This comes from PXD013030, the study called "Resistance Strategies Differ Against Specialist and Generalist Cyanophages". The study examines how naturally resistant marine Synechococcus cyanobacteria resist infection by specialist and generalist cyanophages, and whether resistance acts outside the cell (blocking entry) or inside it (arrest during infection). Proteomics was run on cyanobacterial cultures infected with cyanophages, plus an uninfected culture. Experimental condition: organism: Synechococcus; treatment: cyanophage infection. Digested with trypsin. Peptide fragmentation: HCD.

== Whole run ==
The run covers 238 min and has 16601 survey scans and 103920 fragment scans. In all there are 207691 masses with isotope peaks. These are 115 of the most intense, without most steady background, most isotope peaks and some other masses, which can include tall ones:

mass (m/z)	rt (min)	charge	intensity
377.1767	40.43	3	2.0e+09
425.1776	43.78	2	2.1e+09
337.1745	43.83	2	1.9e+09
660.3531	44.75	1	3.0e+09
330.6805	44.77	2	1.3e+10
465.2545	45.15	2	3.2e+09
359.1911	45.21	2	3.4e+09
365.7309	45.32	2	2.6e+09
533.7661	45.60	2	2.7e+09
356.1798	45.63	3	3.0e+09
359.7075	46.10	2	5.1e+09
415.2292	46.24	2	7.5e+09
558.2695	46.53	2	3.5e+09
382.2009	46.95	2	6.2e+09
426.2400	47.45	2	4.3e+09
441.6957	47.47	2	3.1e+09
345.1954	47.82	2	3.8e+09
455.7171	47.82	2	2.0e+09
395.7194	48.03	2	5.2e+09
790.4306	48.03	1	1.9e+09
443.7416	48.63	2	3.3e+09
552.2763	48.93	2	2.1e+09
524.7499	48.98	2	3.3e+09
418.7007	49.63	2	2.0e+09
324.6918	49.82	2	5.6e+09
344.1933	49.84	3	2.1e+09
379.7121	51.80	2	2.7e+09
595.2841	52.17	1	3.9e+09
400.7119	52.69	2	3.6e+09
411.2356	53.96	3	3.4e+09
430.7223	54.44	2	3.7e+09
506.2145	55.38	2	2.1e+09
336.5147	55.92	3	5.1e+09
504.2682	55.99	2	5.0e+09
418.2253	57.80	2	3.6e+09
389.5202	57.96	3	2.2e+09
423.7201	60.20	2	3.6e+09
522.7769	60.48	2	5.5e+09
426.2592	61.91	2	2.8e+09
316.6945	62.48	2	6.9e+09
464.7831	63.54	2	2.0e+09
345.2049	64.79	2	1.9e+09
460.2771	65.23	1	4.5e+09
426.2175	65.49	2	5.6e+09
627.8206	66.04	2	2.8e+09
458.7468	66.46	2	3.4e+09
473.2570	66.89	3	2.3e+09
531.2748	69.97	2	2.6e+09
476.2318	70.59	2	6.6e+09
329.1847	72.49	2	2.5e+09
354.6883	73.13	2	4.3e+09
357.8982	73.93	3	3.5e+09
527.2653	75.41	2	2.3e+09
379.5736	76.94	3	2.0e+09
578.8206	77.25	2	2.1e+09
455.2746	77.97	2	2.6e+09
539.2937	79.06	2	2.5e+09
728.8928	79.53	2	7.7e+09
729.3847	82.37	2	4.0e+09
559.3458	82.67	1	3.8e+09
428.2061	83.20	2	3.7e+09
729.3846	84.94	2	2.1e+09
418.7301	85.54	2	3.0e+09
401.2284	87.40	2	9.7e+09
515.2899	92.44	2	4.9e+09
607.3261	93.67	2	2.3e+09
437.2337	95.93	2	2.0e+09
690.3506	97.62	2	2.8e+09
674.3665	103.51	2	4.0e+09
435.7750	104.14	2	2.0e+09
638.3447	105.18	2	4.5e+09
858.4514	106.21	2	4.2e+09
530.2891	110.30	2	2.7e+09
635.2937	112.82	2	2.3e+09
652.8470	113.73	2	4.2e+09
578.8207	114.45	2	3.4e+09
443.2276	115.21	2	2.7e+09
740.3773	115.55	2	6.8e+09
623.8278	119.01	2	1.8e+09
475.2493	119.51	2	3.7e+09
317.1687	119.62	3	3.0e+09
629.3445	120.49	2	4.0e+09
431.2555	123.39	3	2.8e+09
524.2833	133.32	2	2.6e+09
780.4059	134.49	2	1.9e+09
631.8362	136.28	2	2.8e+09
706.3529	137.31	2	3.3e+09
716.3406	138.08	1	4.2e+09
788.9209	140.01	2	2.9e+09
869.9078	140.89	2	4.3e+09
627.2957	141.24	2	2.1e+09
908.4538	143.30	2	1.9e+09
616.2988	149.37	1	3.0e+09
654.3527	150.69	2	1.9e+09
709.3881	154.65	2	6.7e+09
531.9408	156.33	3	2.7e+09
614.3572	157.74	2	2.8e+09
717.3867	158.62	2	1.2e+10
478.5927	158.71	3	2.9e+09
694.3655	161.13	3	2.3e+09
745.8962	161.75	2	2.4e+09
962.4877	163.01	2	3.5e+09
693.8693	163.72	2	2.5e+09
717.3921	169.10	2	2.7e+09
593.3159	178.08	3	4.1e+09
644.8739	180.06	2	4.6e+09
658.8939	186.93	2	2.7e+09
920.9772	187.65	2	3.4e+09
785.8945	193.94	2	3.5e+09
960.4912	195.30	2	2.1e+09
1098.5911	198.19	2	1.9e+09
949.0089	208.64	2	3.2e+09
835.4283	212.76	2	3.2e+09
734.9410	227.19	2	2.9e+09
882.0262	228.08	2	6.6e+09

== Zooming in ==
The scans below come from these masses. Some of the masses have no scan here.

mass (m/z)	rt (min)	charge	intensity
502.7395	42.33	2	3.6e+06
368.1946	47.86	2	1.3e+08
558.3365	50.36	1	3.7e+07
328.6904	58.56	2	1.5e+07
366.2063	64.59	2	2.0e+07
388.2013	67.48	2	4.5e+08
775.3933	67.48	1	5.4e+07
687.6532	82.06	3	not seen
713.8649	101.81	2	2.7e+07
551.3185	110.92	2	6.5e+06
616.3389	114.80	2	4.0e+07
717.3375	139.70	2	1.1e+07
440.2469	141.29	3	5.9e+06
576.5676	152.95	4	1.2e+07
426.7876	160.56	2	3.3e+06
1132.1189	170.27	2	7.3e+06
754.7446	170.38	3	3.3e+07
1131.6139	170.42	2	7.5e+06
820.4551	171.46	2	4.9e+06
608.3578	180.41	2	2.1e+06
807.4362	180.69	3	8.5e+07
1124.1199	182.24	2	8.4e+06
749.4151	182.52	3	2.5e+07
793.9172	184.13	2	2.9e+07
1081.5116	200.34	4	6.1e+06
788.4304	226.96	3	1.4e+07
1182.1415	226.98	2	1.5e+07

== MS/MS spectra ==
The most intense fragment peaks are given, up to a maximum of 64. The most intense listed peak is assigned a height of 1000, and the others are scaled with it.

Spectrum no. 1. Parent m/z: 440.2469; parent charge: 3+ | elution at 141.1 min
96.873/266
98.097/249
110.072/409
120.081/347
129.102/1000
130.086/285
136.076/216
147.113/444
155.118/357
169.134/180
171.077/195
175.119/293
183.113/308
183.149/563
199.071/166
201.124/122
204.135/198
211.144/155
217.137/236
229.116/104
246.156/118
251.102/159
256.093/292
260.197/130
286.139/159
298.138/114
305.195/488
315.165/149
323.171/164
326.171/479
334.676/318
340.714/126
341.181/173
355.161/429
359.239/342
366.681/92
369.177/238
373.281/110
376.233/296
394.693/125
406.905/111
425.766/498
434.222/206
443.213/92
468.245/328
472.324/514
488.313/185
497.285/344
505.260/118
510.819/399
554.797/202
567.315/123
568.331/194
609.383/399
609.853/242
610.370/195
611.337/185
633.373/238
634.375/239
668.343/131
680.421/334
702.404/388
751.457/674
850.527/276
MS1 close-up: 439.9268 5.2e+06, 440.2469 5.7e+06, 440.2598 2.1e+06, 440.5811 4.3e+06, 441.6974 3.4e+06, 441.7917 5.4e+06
Putative IDs:
#1 PIDYKDVDLLK, probability 99%
Matched peaks: 129.102 is y1-H2O; 183.149 is a2; 326.171 is b3; 147.113 is y1; 702.404 is y6; 497.285 is y8²⁺; 130.086 is y1-NH3; 136.076 is immonium Y; 554.797 is y9²⁺; 611.337 is y10²⁺; 211.144 is b2; 260.197 is y2; 373.281 is y3; 366.681 is b6²⁺; 443.213 is internal DVDL

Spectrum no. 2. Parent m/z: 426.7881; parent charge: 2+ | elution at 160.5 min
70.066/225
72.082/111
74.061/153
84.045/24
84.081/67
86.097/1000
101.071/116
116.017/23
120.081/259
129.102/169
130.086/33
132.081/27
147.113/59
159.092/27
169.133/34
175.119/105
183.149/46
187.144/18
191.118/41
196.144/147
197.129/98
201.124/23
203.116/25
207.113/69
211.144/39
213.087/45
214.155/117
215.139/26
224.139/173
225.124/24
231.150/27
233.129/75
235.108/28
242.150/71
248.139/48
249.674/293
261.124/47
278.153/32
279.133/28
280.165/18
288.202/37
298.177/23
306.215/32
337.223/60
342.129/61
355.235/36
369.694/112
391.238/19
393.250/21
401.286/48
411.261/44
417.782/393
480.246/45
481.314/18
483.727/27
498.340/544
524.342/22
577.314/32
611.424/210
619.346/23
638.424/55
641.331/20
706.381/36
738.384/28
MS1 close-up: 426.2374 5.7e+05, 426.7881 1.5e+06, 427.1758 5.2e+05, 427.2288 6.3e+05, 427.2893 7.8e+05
Putative IDs:
#1 QLLPLLR, probability 98%
Matched peaks: 86.097 is immonium L/I; 498.340 is y4; 417.782 is p-H2O²⁺; 249.674 is y4²⁺; 70.066 is immonium P; 611.424 is y5; 224.139 is b2-H2O; 214.155 is a2; 101.071 is a1; 175.119 is y1; 242.150 is b2; 337.223 is b3-H2O; 401.286 is y3; 183.149 is internal LP-CO; 211.144 is internal LP; 288.202 is y2; 355.235 is b3; 306.215 is y5²⁺; 225.124 is b2-NH3; 84.045 is immonium Q-NH3; 481.314 is y4-NH3

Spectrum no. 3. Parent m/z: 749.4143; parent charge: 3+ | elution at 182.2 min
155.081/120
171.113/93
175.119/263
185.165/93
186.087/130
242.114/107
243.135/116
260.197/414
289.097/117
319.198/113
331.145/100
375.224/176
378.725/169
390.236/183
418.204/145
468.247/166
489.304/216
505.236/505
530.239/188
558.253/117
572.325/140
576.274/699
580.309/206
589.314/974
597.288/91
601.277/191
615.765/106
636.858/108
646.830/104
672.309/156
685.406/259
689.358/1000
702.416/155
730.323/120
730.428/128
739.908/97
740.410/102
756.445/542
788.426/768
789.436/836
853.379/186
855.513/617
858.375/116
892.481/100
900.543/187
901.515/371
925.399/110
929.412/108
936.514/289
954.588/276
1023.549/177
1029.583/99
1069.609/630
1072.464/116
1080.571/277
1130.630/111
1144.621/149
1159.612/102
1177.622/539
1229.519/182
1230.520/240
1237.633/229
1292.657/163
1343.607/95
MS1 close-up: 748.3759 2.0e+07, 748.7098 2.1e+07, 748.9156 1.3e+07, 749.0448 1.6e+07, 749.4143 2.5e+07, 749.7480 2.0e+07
Putative IDs:
#1 KMLAQLAVVDPGSFSNVVATAK, probability 99%
Matched peaks: 589.314 is y12²⁺; 1069.609 is b10; 855.513 is b8; 756.445 is b7; 1177.622 is y12; 936.514 is y9; 1080.571 is y11; 954.588 is b9; 685.406 is b6; 489.304 is y5; 580.309 is y12-H2O²⁺; 390.236 is y4; 1023.549 is y10; 378.725 is b7²⁺; 1292.657 is y13; 702.416 is y7; 572.325 is b5; 155.081 is internal PG; 319.198 is y3; 242.114 is internal PGS; 646.830 is y13²⁺; 1159.612 is y12-H2O
Likely co-fragmented peptide: AVC[Carbamidomethyl]QAAEQANADLLVIASQDR (3+, m/z 748.37): 171.113 is b2; 175.119 is y1; 331.145 is b3; 418.204 is y3; 505.236 is y4; 530.239 is b5; 576.274 is y5; 601.277 is b6; 689.358 is y6; 730.323 is b7; 788.426 is y7; 858.375 is b8; 901.515 is y8; 929.412 is b9; 1229.519 is b12

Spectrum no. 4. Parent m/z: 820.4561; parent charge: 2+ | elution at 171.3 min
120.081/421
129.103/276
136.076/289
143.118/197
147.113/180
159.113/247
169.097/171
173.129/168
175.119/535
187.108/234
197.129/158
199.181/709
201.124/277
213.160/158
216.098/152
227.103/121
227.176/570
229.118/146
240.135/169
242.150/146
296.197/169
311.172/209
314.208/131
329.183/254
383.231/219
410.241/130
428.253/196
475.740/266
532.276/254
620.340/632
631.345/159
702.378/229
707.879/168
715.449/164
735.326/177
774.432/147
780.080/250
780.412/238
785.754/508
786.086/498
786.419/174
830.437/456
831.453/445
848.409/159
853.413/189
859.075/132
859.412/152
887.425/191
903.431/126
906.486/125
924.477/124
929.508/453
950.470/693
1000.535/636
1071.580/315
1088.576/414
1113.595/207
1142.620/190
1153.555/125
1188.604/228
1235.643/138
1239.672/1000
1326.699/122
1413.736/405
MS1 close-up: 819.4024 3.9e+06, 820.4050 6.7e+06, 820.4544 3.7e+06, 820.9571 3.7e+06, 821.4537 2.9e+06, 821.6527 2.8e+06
Putative IDs:
#1 LLSSPAAAVQAVELDR, probability 99%
Matched peaks: 1239.672 is y12; 199.181 is a2; 1000.535 is y9; 620.340 is y12²⁺; 227.176 is b2; 175.119 is y1; 830.437 is y7; 929.508 is y8; 1413.736 is y14; 1071.580 is y10; 201.124 is internal LS; 532.276 is y4; 702.378 is y6; 383.231 is b4-H2O; 311.172 is internal PAAA; 1142.620 is y11; 169.097 is internal PA; 296.197 is b3-H2O; 240.135 is internal PAA; 173.129 is internal LS-CO; 631.345 is y5; 229.118 is internal VE; 242.150 is internal AAV; 314.208 is b3; 410.241 is internal PAAAV; 1326.699 is y13

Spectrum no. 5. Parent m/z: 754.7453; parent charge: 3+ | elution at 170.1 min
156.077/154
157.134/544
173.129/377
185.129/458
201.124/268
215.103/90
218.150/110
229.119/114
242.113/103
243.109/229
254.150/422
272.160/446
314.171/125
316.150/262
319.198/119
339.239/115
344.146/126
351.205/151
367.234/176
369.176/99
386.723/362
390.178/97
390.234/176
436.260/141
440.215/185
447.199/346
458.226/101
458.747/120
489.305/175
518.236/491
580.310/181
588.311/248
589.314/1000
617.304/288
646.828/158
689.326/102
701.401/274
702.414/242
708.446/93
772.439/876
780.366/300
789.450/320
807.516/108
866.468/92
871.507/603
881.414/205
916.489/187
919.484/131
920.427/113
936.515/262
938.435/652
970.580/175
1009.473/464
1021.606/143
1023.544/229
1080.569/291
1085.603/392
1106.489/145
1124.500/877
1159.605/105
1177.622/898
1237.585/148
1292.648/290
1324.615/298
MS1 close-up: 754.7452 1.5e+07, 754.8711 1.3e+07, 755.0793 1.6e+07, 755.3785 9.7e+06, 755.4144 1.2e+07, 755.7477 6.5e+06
Relative to scan 3, this peptide measures about 15.99 Da heavier. Shared peaks include that scan's y7, y9, y10, y11, y12, y12²⁺, y13 and y13²⁺. Shifted by that mass, divided by the ion's charge: scan 3's b6 to 701.401, b7 to 772.439, b7²⁺ to 386.723, b8 to 871.507, b9 to 970.580.
Putative IDs:
#1 KM[Oxidation]LAQLAVVDPGSFSNVVATAK, probability 99%
Matched peaks: 589.314 is y12²⁺; 1177.622 is y12; 772.439 is b7; 871.507 is b8; 157.134 is internal LA-CO; 185.129 is internal LA; 272.160 is internal VAT; 254.150 is internal VAT-H2O; 1085.603 is b10; 386.723 is b7²⁺; 789.450 is y8; 1080.569 is y11; 1292.648 is y13; 701.401 is b6; 201.124 is y2-NH3; 936.515 is y9; 702.414 is y7; 1023.544 is y10; 580.310 is y12-H2O²⁺; 390.234 is y4; 489.305 is y5; 970.580 is b9; 646.828 is y13²⁺; 351.205 is b6²⁺; 1021.606 is b10-CH4SO; 436.260 is b8²⁺; 919.484 is y9-NH3; 314.171 is internal VVD; 319.198 is y3; 218.150 is y2; 1159.605 is y12-H2O; 242.113 is internal PGS; 369.176 is internal VDPG; 215.103 is internal VD

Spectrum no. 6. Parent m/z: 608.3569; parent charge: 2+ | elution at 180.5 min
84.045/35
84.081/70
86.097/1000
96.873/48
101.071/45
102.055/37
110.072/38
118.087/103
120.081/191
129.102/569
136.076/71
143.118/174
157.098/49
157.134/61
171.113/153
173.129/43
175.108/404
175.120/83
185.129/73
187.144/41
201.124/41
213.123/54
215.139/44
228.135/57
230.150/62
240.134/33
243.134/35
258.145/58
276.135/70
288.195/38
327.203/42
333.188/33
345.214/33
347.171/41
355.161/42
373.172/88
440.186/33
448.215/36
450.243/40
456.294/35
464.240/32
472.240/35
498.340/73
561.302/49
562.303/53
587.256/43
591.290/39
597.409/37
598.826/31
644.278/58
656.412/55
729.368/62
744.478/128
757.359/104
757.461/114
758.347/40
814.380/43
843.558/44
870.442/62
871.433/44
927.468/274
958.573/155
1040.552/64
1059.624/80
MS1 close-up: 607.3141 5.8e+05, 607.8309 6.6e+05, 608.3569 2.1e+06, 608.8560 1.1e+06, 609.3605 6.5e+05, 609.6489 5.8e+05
Putative IDs:
#1 [Carbamidomethyl]-VTDVFVPLIR, probability 85%
#2 anything else, probability 15%
Matched peaks: 86.097 is immonium L/I; 129.102 is a1; 120.081 is immonium F; 958.573 is y8; 744.478 is y6; 373.172 is b3; 175.120 is y1; 1059.624 is y9; 498.340 is y4; 230.150 is a2; 258.145 is b2; 157.098 is b1; 355.161 is b3-H2O; 597.409 is y5; 472.240 is b4; 240.134 is b2-H2O

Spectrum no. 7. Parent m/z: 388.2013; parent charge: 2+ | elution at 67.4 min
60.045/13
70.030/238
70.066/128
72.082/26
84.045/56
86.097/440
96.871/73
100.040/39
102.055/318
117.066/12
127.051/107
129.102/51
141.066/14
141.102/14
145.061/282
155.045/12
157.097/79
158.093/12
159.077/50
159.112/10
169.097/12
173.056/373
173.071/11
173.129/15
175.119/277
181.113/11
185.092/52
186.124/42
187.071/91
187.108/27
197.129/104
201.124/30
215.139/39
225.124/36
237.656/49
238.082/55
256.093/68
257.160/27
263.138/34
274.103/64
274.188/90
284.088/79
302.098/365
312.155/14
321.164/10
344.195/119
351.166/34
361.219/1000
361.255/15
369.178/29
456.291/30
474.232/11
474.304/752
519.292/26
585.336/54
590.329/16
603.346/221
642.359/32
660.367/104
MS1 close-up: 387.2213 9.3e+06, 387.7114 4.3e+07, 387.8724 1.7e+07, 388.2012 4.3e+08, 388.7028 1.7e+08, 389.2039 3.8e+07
Putative IDs:
#1 N[Deamidated]GEISVR, probability 99%
Matched peaks: 361.219 is y3; 474.304 is y4; 86.097 is immonium L/I; 173.056 is b2; 302.098 is b3; 102.055 is immonium E; 145.061 is a2; 175.119 is y1; 603.346 is y5; 344.195 is y3-NH3; 660.367 is y6; 187.071 is internal GE; 274.188 is y2; 284.088 is b3-H2O; 274.103 is a3; 84.045 is immonium E-H2O; 585.336 is y5-H2O; 159.077 is internal GE-CO; 237.656 is y4²⁺; 642.359 is y6-H2O; 201.124 is internal IS; 456.291 is y4-H2O; 187.108 is internal SV; 257.160 is y2-NH3; 72.082 is immonium V; 173.129 is internal IS-CO; 60.045 is immonium S; 158.093 is y1-NH3; 155.045 is b2-H2O; 169.097 is internal SV-H2O; 159.112 is internal SV-CO

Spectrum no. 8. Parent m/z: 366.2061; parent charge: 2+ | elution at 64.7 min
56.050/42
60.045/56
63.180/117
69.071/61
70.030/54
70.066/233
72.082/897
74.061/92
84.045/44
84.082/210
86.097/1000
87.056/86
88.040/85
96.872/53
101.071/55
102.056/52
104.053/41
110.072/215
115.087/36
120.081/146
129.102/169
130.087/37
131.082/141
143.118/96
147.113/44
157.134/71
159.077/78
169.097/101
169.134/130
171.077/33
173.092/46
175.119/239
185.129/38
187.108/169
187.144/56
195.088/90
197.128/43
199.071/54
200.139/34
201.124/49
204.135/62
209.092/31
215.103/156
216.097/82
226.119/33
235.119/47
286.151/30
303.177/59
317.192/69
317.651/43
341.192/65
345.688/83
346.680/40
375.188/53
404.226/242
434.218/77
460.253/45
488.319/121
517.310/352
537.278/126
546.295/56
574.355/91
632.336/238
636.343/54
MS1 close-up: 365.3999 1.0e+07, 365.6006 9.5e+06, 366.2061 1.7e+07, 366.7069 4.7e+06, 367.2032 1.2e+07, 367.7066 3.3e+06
Putative IDs:
#1 VDLSAAR, probability 98%
Matched peaks: 86.097 is immonium L/I; 72.082 is immonium V; 517.310 is y5; 404.226 is y4; 175.119 is y1; 632.336 is y6; 187.108 is a2; 215.103 is b2; 131.082 is internal SA-CO; 88.040 is immonium D; 159.077 is internal SA; 317.192 is y3; 60.045 is immonium S; 201.124 is internal LS

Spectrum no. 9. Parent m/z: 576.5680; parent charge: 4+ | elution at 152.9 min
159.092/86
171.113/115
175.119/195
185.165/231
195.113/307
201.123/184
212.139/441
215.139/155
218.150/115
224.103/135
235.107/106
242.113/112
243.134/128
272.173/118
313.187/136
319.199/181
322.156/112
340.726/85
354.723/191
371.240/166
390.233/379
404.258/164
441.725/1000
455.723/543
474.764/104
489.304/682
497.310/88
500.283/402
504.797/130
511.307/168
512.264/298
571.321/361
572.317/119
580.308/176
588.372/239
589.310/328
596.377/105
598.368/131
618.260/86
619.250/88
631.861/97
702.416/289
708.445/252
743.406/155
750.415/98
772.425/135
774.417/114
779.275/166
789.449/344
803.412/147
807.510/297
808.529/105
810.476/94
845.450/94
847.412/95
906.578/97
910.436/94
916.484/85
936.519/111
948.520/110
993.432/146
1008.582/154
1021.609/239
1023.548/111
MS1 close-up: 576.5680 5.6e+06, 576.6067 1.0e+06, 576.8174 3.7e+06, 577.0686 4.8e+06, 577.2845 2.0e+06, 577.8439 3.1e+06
Putative IDs:
#1 [Carbamidomethyl]-KMLAQLAVVDPGSFSNVVATAK, probability 40%
#2 KMLAQLAVVD[Carbamidomethyl]PGSFSNVVATAK, probability 20%
#3 K[Carbamidomethyl]MLAQLAVVDPGSFSNVVATAK, probability 10%
#4 anything else, probability 30%
Same sequence; the site is what is uncertain.
Matched peaks, assuming the first: 489.304 is y5; 390.233 is y4; 789.449 is y8; 589.310 is y12²⁺; 702.416 is y7; 588.372 is y6; 201.123 is y2-NH3; 319.199 is y3; 580.308 is y12-H2O²⁺; 313.187 is internal LAQ; 772.425 is y8-NH3; 224.103 is internal PGS-H2O; 218.150 is y2; 242.113 is internal PGS; 936.519 is y9; 1023.548 is y10

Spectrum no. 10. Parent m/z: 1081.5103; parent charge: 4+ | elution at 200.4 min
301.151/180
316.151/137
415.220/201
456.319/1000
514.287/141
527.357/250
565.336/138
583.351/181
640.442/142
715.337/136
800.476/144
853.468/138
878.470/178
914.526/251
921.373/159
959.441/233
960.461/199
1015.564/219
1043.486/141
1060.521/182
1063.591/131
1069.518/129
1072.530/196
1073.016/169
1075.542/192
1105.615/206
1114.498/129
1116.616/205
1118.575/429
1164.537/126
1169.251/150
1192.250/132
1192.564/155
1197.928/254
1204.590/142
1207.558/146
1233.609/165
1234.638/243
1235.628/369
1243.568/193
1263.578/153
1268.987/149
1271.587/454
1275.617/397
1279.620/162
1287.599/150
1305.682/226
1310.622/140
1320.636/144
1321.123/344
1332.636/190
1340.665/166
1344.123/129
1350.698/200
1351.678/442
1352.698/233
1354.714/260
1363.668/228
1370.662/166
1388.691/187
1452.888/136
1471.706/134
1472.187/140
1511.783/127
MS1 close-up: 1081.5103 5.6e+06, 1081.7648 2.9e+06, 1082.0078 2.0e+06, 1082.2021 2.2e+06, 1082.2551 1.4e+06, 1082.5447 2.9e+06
Putative IDs:
#1 GDGVGTFVVGVNDDQYRHEDWNILSN[Deamidated]ASC[Carbamidomethyl]TTNC[Carbamidomethyl]LAPIVK, probability 40%
#2 GDGVGTFVVGVNDDQYRHEDWNILSNASC[Carbamidomethyl]TTNC[Carbamidomethyl]LAPIVK via the M+1 peak, probability 35%
#3 GDGVGTFVVGVN[Deamidated]DDQYRHEDWNILSNASC[Carbamidomethyl]TTNC[Carbamidomethyl]LAPIVK, probability 5%
#4 anything else, probability 20%
Matched peaks, assuming the first: 456.319 is y4; 914.526 is y8; 527.357 is y5; 1363.668 is y12; 1015.564 is y9; 1116.616 is y10; 1073.016 is y19-H2O²⁺; 1279.620 is y33³⁺; 1263.578 is y22-H2O²⁺; 1287.599 is b23²⁺; 800.476 is y7; 640.442 is y6; 1472.187 is b27-NH3²⁺; 316.151 is internal LSN[Deamidated]; 715.337 is b8-H2O; 1344.123 is b24²⁺; 1164.537 is y30³⁺

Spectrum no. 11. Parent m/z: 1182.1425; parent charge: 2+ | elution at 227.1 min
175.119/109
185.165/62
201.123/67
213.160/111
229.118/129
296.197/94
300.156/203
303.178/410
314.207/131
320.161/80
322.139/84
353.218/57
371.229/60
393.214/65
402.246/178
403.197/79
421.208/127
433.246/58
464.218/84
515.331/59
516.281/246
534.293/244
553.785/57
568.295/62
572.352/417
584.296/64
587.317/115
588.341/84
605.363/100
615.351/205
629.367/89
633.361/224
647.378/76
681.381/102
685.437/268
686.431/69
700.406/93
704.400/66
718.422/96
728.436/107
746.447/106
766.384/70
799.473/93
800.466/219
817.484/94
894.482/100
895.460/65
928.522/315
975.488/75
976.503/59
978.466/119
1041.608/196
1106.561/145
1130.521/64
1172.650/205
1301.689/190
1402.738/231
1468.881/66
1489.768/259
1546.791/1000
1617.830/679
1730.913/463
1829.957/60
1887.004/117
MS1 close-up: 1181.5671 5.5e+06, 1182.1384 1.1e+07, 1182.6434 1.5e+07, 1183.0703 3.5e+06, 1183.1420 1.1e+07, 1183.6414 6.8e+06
Putative IDs:
#1 LVTYGVLAGSTEMIQDIGLVGAR, probability 99%
Matched peaks: 1546.791 is y15; 1617.830 is y16; 1730.913 is y17; 572.352 is y6; 303.178 is y3; 928.522 is y9; 685.437 is y7; 1489.768 is y14; 516.281 is b5-H2O; 534.293 is b5; 1402.738 is y13; 633.361 is b6; 800.466 is y8; 615.351 is b6-H2O; 1172.650 is y11; 1041.608 is y10; 1301.689 is y12; 402.246 is y4; 314.207 is b3; 229.118 is internal DI; 421.208 is internal VTYG; 1887.004 is y19; 213.160 is b2; 175.119 is y1; 728.436 is b7-H2O; 746.447 is b7; 605.363 is a6; 817.484 is b8; 296.197 is b3-H2O; 799.473 is b8-H2O; 322.139 is internal TYG; 320.161 is internal YGV; 201.123 is internal VT; 185.165 is a2; 515.331 is y5; 433.246 is internal YGVL

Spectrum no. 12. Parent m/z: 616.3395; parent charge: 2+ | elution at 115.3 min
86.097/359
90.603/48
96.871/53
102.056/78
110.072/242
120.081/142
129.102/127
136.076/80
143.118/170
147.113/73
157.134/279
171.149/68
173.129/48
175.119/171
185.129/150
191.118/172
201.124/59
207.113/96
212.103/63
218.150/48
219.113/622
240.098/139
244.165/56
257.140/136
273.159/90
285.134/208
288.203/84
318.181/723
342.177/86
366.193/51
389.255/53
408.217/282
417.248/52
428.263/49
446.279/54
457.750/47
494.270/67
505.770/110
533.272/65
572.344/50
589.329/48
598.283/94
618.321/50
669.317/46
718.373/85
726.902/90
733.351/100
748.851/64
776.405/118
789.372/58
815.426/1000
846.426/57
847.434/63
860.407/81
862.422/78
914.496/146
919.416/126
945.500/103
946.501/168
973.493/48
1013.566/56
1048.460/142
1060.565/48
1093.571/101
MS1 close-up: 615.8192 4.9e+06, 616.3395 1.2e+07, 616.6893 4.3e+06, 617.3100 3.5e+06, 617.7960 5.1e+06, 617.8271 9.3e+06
Putative IDs:
#1 AFVVPGSEQVAK, probability 99%
Matched peaks: 815.426 is y8; 318.181 is b3; 219.113 is b2; 408.217 is y8²⁺; 191.118 is a2; 914.496 is y9; 120.081 is immonium F; 129.102 is y1-H2O; 598.283 is internal PGSEQV; 718.373 is y7; 102.056 is immonium E; 147.113 is y1; 201.124 is y2-NH3; 1013.566 is y10; 389.255 is a4; 417.248 is b4; 218.150 is y2; 457.750 is y9²⁺
Likely co-fragmented peptide: HFVLDGDASLR (2+, m/z 615.32): 175.119 is y1; 285.134 is b2; 288.203 is y2; 618.321 is y6; 733.351 is y7; 846.426 is y8; 945.500 is y9

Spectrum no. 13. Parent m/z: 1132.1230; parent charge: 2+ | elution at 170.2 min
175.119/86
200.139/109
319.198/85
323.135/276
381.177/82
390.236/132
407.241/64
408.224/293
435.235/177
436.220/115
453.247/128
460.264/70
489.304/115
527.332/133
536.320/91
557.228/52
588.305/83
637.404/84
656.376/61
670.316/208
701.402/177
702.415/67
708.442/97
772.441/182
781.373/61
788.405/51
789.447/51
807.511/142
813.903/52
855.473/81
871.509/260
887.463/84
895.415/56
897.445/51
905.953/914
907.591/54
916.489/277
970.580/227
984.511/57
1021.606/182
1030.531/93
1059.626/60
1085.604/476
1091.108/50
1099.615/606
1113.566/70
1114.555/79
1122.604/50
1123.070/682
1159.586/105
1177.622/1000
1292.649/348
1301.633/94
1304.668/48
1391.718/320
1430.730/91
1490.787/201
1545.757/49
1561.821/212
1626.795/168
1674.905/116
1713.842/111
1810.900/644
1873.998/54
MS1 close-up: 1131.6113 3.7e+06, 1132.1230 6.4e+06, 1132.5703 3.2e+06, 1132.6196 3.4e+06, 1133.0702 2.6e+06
Putative IDs:
#1 KM[Oxidation]LAQLAVVDPGSFSNVVATAK via the M+1 peak, probability 90%
Matched peaks: 1177.622 is y12; 1099.615 is p-CH4SO²⁺; 1085.604 is b10; 1292.649 is y13; 1391.718 is y14; 871.509 is b8; 970.580 is b9; 1561.821 is y16; 1490.787 is y15; 772.441 is b7; 1021.606 is b10-CH4SO; 701.402 is b6; 807.511 is b8-CH4SO; 390.236 is y4; 1674.905 is y17; 489.304 is y5; 200.139 is y2-H2O; 708.442 is b7-CH4SO; 319.198 is y3; 887.463 is b17²⁺; 637.404 is b6-CH4SO; 460.264 is b4; 702.415 is y7; 1873.998 is y19; 789.447 is y8; 1122.604 is p-H2O²⁺

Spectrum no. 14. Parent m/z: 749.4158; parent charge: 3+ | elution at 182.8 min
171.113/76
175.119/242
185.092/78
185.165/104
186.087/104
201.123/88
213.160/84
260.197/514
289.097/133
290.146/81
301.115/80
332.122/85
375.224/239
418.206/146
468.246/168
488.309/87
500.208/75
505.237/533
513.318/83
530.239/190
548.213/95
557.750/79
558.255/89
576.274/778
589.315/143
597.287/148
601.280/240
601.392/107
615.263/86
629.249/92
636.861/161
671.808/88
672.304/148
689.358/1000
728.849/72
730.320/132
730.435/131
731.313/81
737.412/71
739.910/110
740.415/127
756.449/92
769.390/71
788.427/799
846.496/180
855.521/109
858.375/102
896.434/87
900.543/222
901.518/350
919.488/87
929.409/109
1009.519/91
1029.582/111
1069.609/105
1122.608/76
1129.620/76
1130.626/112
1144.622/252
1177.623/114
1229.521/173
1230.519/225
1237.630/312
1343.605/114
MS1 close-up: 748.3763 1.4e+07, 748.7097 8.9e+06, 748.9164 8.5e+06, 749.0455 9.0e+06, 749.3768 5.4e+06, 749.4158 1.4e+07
Same precursor as scan 3. Recurring here: scan 3's b7, b8, b10, y12 and y12²⁺.
Putative IDs:
#1 KMLAQLAVVDPGSFSNVVATAK, probability 60%
#2 anything else, probability 40%
Matched peaks: 589.315 is y12²⁺; 1177.623 is y12; 855.521 is b8; 1069.609 is b10; 756.449 is b7; 201.123 is y2-NH3; 919.488 is y9-NH3
Likely co-fragmented peptide: AVC[Carbamidomethyl]QAAEQANADLLVIASQDR (3+, m/z 748.37): 171.113 is b2; 175.119 is y1; 290.146 is y2; 418.206 is y3; 505.237 is y4; 530.239 is b5; 576.274 is y5; 601.280 is b6; 689.358 is y6; 730.320 is b7; 788.427 is y7; 858.375 is b8; 901.518 is y8; 1129.620 is y10; 1229.521 is b12

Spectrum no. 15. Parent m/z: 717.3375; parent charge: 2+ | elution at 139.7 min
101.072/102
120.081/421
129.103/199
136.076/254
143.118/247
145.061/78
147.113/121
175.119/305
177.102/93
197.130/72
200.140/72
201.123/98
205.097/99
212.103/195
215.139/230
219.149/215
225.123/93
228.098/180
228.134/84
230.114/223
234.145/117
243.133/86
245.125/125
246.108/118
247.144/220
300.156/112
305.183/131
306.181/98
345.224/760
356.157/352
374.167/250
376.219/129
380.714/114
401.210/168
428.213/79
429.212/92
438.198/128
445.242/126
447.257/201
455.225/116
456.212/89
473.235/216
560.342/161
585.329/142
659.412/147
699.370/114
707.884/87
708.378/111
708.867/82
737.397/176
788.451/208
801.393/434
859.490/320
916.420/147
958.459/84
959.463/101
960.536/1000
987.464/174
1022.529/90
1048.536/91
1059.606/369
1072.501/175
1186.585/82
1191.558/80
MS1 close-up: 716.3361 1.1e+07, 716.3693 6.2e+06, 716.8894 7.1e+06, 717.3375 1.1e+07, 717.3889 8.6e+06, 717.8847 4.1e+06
Putative IDs:
#1 ELGFADPDGM[Oxidation]PLR, probability 75%
#2 anything else, probability 25%
Matched peaks: 801.393 is y7; 120.081 is immonium F; 175.119 is y1; 215.139 is a2; 737.397 is y7-CH4SO; 987.464 is y9; 916.420 is y8; 300.156 is b3; 225.123 is b2-H2O; 429.212 is b4-H2O; 243.133 is b2; 1191.558 is y11
Likely co-fragmented peptide: SGTQVTAEVIAAASK (2+, m/z 716.89): 145.061 is b2; 147.113 is y1; 234.145 is y2; 246.108 is b3; 305.183 is y3; 374.167 is b4; 376.219 is y4; 447.257 is y5; 473.235 is b5; 560.342 is y6; 659.412 is y7; 788.451 is y8; 859.490 is y9; 960.536 is y10; 1059.606 is y11

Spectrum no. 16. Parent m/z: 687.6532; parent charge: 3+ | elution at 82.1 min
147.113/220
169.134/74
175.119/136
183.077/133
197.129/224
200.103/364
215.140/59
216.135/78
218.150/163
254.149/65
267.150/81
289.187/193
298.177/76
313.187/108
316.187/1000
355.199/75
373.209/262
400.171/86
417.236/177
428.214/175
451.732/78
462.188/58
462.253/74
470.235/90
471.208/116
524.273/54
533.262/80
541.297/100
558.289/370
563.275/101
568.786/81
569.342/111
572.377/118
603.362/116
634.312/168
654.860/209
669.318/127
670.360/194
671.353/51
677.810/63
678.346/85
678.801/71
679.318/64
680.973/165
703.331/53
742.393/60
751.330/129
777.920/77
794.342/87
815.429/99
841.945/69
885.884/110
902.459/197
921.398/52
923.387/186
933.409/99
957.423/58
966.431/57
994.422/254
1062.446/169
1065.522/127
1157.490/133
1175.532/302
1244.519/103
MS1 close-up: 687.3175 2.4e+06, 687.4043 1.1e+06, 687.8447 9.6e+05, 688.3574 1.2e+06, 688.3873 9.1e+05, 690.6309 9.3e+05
Putative IDs:
#1 RC[Carbamidomethyl]FVAC[Carbamidomethyl]EAYSKEPGDAAK via the M+2 peak, probability 99%
Matched peaks: 558.289 is y6; 994.422 is b8; 147.113 is y1; 902.459 is y9; 289.187 is y3; 923.387 is b7; 634.312 is b5; 218.150 is y2; 1157.490 is b9; 751.330 is b12²⁺; 669.318 is y7-H2O; 1065.522 is y10; 885.884 is b15²⁺; 1244.519 is b10; 563.275 is b4; 815.429 is y8; 794.342 is b6; 568.786 is y11²⁺; 533.262 is y10²⁺; 451.732 is y9²⁺; 355.199 is internal KEP; 677.810 is b11-H2O²⁺; 966.431 is a8; 921.398 is b16²⁺

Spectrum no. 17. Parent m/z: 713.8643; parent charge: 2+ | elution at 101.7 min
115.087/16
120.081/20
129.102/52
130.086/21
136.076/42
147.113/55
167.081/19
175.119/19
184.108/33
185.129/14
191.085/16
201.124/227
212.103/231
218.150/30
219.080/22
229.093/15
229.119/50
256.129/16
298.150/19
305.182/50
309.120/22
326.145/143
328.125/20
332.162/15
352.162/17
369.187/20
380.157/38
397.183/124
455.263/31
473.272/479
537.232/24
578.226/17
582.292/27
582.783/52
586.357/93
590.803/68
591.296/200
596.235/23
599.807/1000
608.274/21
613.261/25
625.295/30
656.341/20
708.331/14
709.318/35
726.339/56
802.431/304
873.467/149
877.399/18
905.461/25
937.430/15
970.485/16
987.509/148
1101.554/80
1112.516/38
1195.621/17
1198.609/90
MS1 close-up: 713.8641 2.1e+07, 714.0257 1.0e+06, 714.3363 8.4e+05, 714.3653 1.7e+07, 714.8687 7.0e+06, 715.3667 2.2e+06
Putative IDs:
#1 DLPNNASEIPASAK, probability 99%
Matched peaks: 599.807 is y12²⁺; 473.272 is y5; 802.431 is y8; 212.103 is internal PN; 201.124 is a2; 591.296 is y12-NH3²⁺; 873.467 is y9; 987.509 is y10; 326.145 is internal PNN; 397.183 is internal PNNA; 586.357 is y6; 1198.609 is y12; 1101.554 is y11; 590.803 is y12-H2O²⁺; 147.113 is y1; 129.102 is y1-H2O; 305.182 is y3; 229.119 is b2; 184.108 is internal PN-CO; 455.263 is y5-H2O; 625.295 is b6; 218.150 is y2; 613.261 is internal PNNASE; 537.232 is b5-NH3; 608.274 is b6-NH3; 130.086 is y1-NH3; 256.129 is internal PAS; 970.485 is y10-NH3; 937.430 is b9-NH3; 229.093 is internal NN

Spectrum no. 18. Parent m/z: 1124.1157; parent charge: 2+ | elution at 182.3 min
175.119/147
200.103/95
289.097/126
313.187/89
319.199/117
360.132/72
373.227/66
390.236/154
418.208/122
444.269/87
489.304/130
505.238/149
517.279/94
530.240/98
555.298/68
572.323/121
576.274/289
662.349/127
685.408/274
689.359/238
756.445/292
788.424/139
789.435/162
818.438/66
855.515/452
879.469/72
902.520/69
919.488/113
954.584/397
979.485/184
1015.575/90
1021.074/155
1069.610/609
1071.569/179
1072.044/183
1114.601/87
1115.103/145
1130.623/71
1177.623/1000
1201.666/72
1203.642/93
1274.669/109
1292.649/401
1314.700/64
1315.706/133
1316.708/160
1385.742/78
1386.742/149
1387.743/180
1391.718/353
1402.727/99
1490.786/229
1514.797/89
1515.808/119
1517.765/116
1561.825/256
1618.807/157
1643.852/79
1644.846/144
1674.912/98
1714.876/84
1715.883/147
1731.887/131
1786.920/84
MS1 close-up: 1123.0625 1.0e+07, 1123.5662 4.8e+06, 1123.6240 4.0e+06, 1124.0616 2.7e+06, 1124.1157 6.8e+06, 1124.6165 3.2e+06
Putative IDs:
#1 KMLAQLAVVDPGSFSNVVATAK via the M+1 peak, probability 99%
Matched peaks: 1177.623 is y12; 1069.610 is b10; 855.515 is b8; 1292.649 is y13; 954.584 is b9; 1391.718 is y14; 756.445 is b7; 685.408 is b6; 1561.825 is y16; 1490.786 is y15; 390.236 is y4; 1115.103 is p-NH3²⁺; 489.304 is y5; 572.323 is b5; 319.199 is y3; 919.488 is y9-NH3; 1674.912 is y17; 200.103 is internal AQ; 313.187 is internal LAQ; 444.269 is b4; 879.469 is b17²⁺; 555.298 is b5-NH3; 373.227 is b3

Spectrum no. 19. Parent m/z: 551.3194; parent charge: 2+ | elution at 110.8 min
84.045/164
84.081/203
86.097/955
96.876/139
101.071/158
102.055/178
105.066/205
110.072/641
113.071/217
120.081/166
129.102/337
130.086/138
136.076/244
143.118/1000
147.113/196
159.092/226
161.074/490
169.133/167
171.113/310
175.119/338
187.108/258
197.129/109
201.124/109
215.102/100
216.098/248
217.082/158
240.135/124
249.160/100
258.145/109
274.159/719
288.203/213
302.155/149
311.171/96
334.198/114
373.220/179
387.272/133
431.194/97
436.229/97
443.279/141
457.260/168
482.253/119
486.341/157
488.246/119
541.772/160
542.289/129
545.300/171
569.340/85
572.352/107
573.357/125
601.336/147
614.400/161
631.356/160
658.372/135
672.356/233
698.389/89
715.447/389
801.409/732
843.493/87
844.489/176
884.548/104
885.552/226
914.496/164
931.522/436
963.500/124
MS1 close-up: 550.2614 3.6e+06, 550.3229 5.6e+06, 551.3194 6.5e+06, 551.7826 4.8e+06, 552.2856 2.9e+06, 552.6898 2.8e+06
Putative IDs:
#1 GLSETQVVLR, probability 99%
Matched peaks: 143.118 is a2; 86.097 is immonium L/I; 931.522 is y8; 715.447 is y6; 175.119 is y1; 171.113 is b2; 288.203 is y2; 102.055 is immonium E; 844.489 is y7; 457.260 is y8-H2O²⁺; 914.496 is y8-NH3; 84.045 is immonium E-H2O; 614.400 is y5; 101.071 is immonium Q; 486.341 is y4; 387.272 is y3; 240.135 is b3-H2O; 258.145 is b3

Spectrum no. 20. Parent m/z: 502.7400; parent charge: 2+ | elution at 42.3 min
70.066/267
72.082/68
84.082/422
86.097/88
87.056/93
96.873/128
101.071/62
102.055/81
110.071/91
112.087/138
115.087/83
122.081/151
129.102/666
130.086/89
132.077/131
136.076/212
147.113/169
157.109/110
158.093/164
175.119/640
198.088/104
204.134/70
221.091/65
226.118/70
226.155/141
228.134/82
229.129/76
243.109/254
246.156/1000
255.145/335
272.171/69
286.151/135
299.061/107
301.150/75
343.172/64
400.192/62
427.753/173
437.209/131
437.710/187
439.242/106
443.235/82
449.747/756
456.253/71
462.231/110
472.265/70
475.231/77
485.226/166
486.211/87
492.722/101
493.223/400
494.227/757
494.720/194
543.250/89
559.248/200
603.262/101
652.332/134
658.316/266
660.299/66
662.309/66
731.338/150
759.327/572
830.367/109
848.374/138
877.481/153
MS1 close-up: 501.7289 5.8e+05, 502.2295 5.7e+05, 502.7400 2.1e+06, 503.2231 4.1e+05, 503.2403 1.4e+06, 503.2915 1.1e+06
Putative IDs:
#1 RGEAESEAR, probability 98%
Matched peaks: 246.156 is y2; 494.227 is p-NH3²⁺; 175.119 is y1; 759.327 is b7; 158.093 is y1-NH3; 112.087 is immonium R-NH3; 848.374 is y8; 462.231 is y4; 157.109 is y1-H2O; 830.367 is b8; 543.250 is b5; 102.055 is immonium E; 229.129 is y2-NH3; 662.309 is y6; 343.172 is b3

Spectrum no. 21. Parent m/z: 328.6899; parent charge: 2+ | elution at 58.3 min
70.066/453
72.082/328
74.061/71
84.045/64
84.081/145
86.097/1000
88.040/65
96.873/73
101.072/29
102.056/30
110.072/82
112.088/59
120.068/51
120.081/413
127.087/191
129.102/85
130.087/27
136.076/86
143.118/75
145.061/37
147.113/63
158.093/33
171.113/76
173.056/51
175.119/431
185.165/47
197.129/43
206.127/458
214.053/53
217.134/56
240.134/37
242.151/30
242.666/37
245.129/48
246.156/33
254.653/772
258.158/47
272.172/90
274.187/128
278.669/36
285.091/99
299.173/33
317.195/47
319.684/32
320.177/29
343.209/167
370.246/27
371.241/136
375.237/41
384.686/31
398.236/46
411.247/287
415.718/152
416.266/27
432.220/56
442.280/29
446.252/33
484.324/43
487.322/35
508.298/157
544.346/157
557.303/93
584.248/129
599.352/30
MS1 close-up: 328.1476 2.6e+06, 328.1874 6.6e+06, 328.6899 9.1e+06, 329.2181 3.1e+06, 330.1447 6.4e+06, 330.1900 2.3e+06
Putative IDs: unidentified

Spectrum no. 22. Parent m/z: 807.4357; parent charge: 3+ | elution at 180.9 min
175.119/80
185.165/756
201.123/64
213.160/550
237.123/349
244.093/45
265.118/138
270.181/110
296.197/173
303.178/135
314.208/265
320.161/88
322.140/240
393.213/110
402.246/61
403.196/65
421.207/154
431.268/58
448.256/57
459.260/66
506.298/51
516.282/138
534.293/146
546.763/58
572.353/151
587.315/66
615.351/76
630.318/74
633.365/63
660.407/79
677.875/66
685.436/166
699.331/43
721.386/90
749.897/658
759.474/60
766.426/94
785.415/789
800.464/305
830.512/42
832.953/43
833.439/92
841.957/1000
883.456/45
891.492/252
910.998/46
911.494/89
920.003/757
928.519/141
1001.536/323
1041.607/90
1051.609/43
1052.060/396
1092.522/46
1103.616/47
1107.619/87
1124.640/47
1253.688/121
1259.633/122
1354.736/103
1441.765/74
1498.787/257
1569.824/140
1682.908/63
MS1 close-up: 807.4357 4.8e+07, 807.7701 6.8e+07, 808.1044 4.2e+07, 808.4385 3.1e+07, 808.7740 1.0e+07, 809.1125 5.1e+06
Putative IDs: no peptide assigned

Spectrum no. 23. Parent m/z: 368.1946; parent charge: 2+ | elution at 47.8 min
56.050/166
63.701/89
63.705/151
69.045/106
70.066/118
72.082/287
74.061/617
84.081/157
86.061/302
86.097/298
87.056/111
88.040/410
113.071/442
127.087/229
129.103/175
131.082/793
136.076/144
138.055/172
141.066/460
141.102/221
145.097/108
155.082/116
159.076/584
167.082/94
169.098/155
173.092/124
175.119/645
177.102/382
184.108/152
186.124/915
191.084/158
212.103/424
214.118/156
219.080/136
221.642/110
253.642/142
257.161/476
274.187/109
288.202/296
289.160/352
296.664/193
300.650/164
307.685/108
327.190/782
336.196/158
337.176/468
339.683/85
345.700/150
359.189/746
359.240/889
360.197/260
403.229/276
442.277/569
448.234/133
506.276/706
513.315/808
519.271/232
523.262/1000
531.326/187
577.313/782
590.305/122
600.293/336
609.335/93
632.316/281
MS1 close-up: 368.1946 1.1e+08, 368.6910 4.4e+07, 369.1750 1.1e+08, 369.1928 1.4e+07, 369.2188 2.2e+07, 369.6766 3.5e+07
Putative IDs:
#1 GTAM[Oxidation]ALR, probability 99%
Matched peaks: 359.240 is y3; 513.315 is y5-CH4SO; 131.082 is a2; 577.313 is y5; 359.189 is p-H2O²⁺; 506.276 is y4; 175.119 is y1; 74.061 is immonium T; 159.076 is b2; 442.277 is y4-CH4SO; 257.161 is y5-CH4SO²⁺; 141.066 is b2-H2O; 212.103 is b3-H2O; 289.160 is y5²⁺; 86.097 is immonium L/I; 288.202 is y2; 336.196 is p-CH4SO²⁺; 253.642 is y4²⁺; 221.642 is y4-CH4SO²⁺; 307.685 is y6-CH4SO²⁺; 339.683 is y6²⁺

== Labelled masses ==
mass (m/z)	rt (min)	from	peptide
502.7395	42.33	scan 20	RGEAESEAR
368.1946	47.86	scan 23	GTAM[Oxidation]ALR
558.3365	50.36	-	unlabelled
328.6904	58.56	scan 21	unlabelled
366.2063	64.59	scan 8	VDLSAAR
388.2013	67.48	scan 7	N[Deamidated]GEISVR
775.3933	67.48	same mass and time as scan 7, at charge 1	N[Deamidated]GEISVR
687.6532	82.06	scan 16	RC[Carbamidomethyl]FVAC[Carbamidomethyl]EAYSKEPGDAAK via the M+2 peak
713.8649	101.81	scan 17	DLPNNASEIPASAK
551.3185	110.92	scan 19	GLSETQVVLR
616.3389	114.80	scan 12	AFVVPGSEQVAK
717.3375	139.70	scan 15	ELGFADPDGM[Oxidation]PLR (uncertain)
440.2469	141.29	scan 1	PIDYKDVDLLK
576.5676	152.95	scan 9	[Carbamidomethyl]-KMLAQLAVVDPGSFSNVVATAK (only a guess)
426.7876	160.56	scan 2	QLLPLLR
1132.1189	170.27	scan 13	KM[Oxidation]LAQLAVVDPGSFSNVVATAK via the M+1 peak
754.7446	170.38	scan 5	KM[Oxidation]LAQLAVVDPGSFSNVVATAK
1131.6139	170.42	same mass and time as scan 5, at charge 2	KM[Oxidation]LAQLAVVDPGSFSNVVATAK
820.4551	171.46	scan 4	LLSSPAAAVQAVELDR
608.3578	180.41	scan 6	[Carbamidomethyl]-VTDVFVPLIR
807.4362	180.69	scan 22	unlabelled
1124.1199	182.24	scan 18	KMLAQLAVVDPGSFSNVVATAK via the M+1 peak
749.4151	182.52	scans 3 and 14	KMLAQLAVVDPGSFSNVVATAK
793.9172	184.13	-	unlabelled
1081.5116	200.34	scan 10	GDGVGTFVVGVNDDQYRHEDWNILSN[Deamidated]ASC[Carbamidomethyl]TTNC[Carbamidomethyl]LAPIVK (only a guess)
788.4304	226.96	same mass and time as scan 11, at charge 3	LVTYGVLAGSTEMIQDIGLVGAR
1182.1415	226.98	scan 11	LVTYGVLAGSTEMIQDIGLVGAR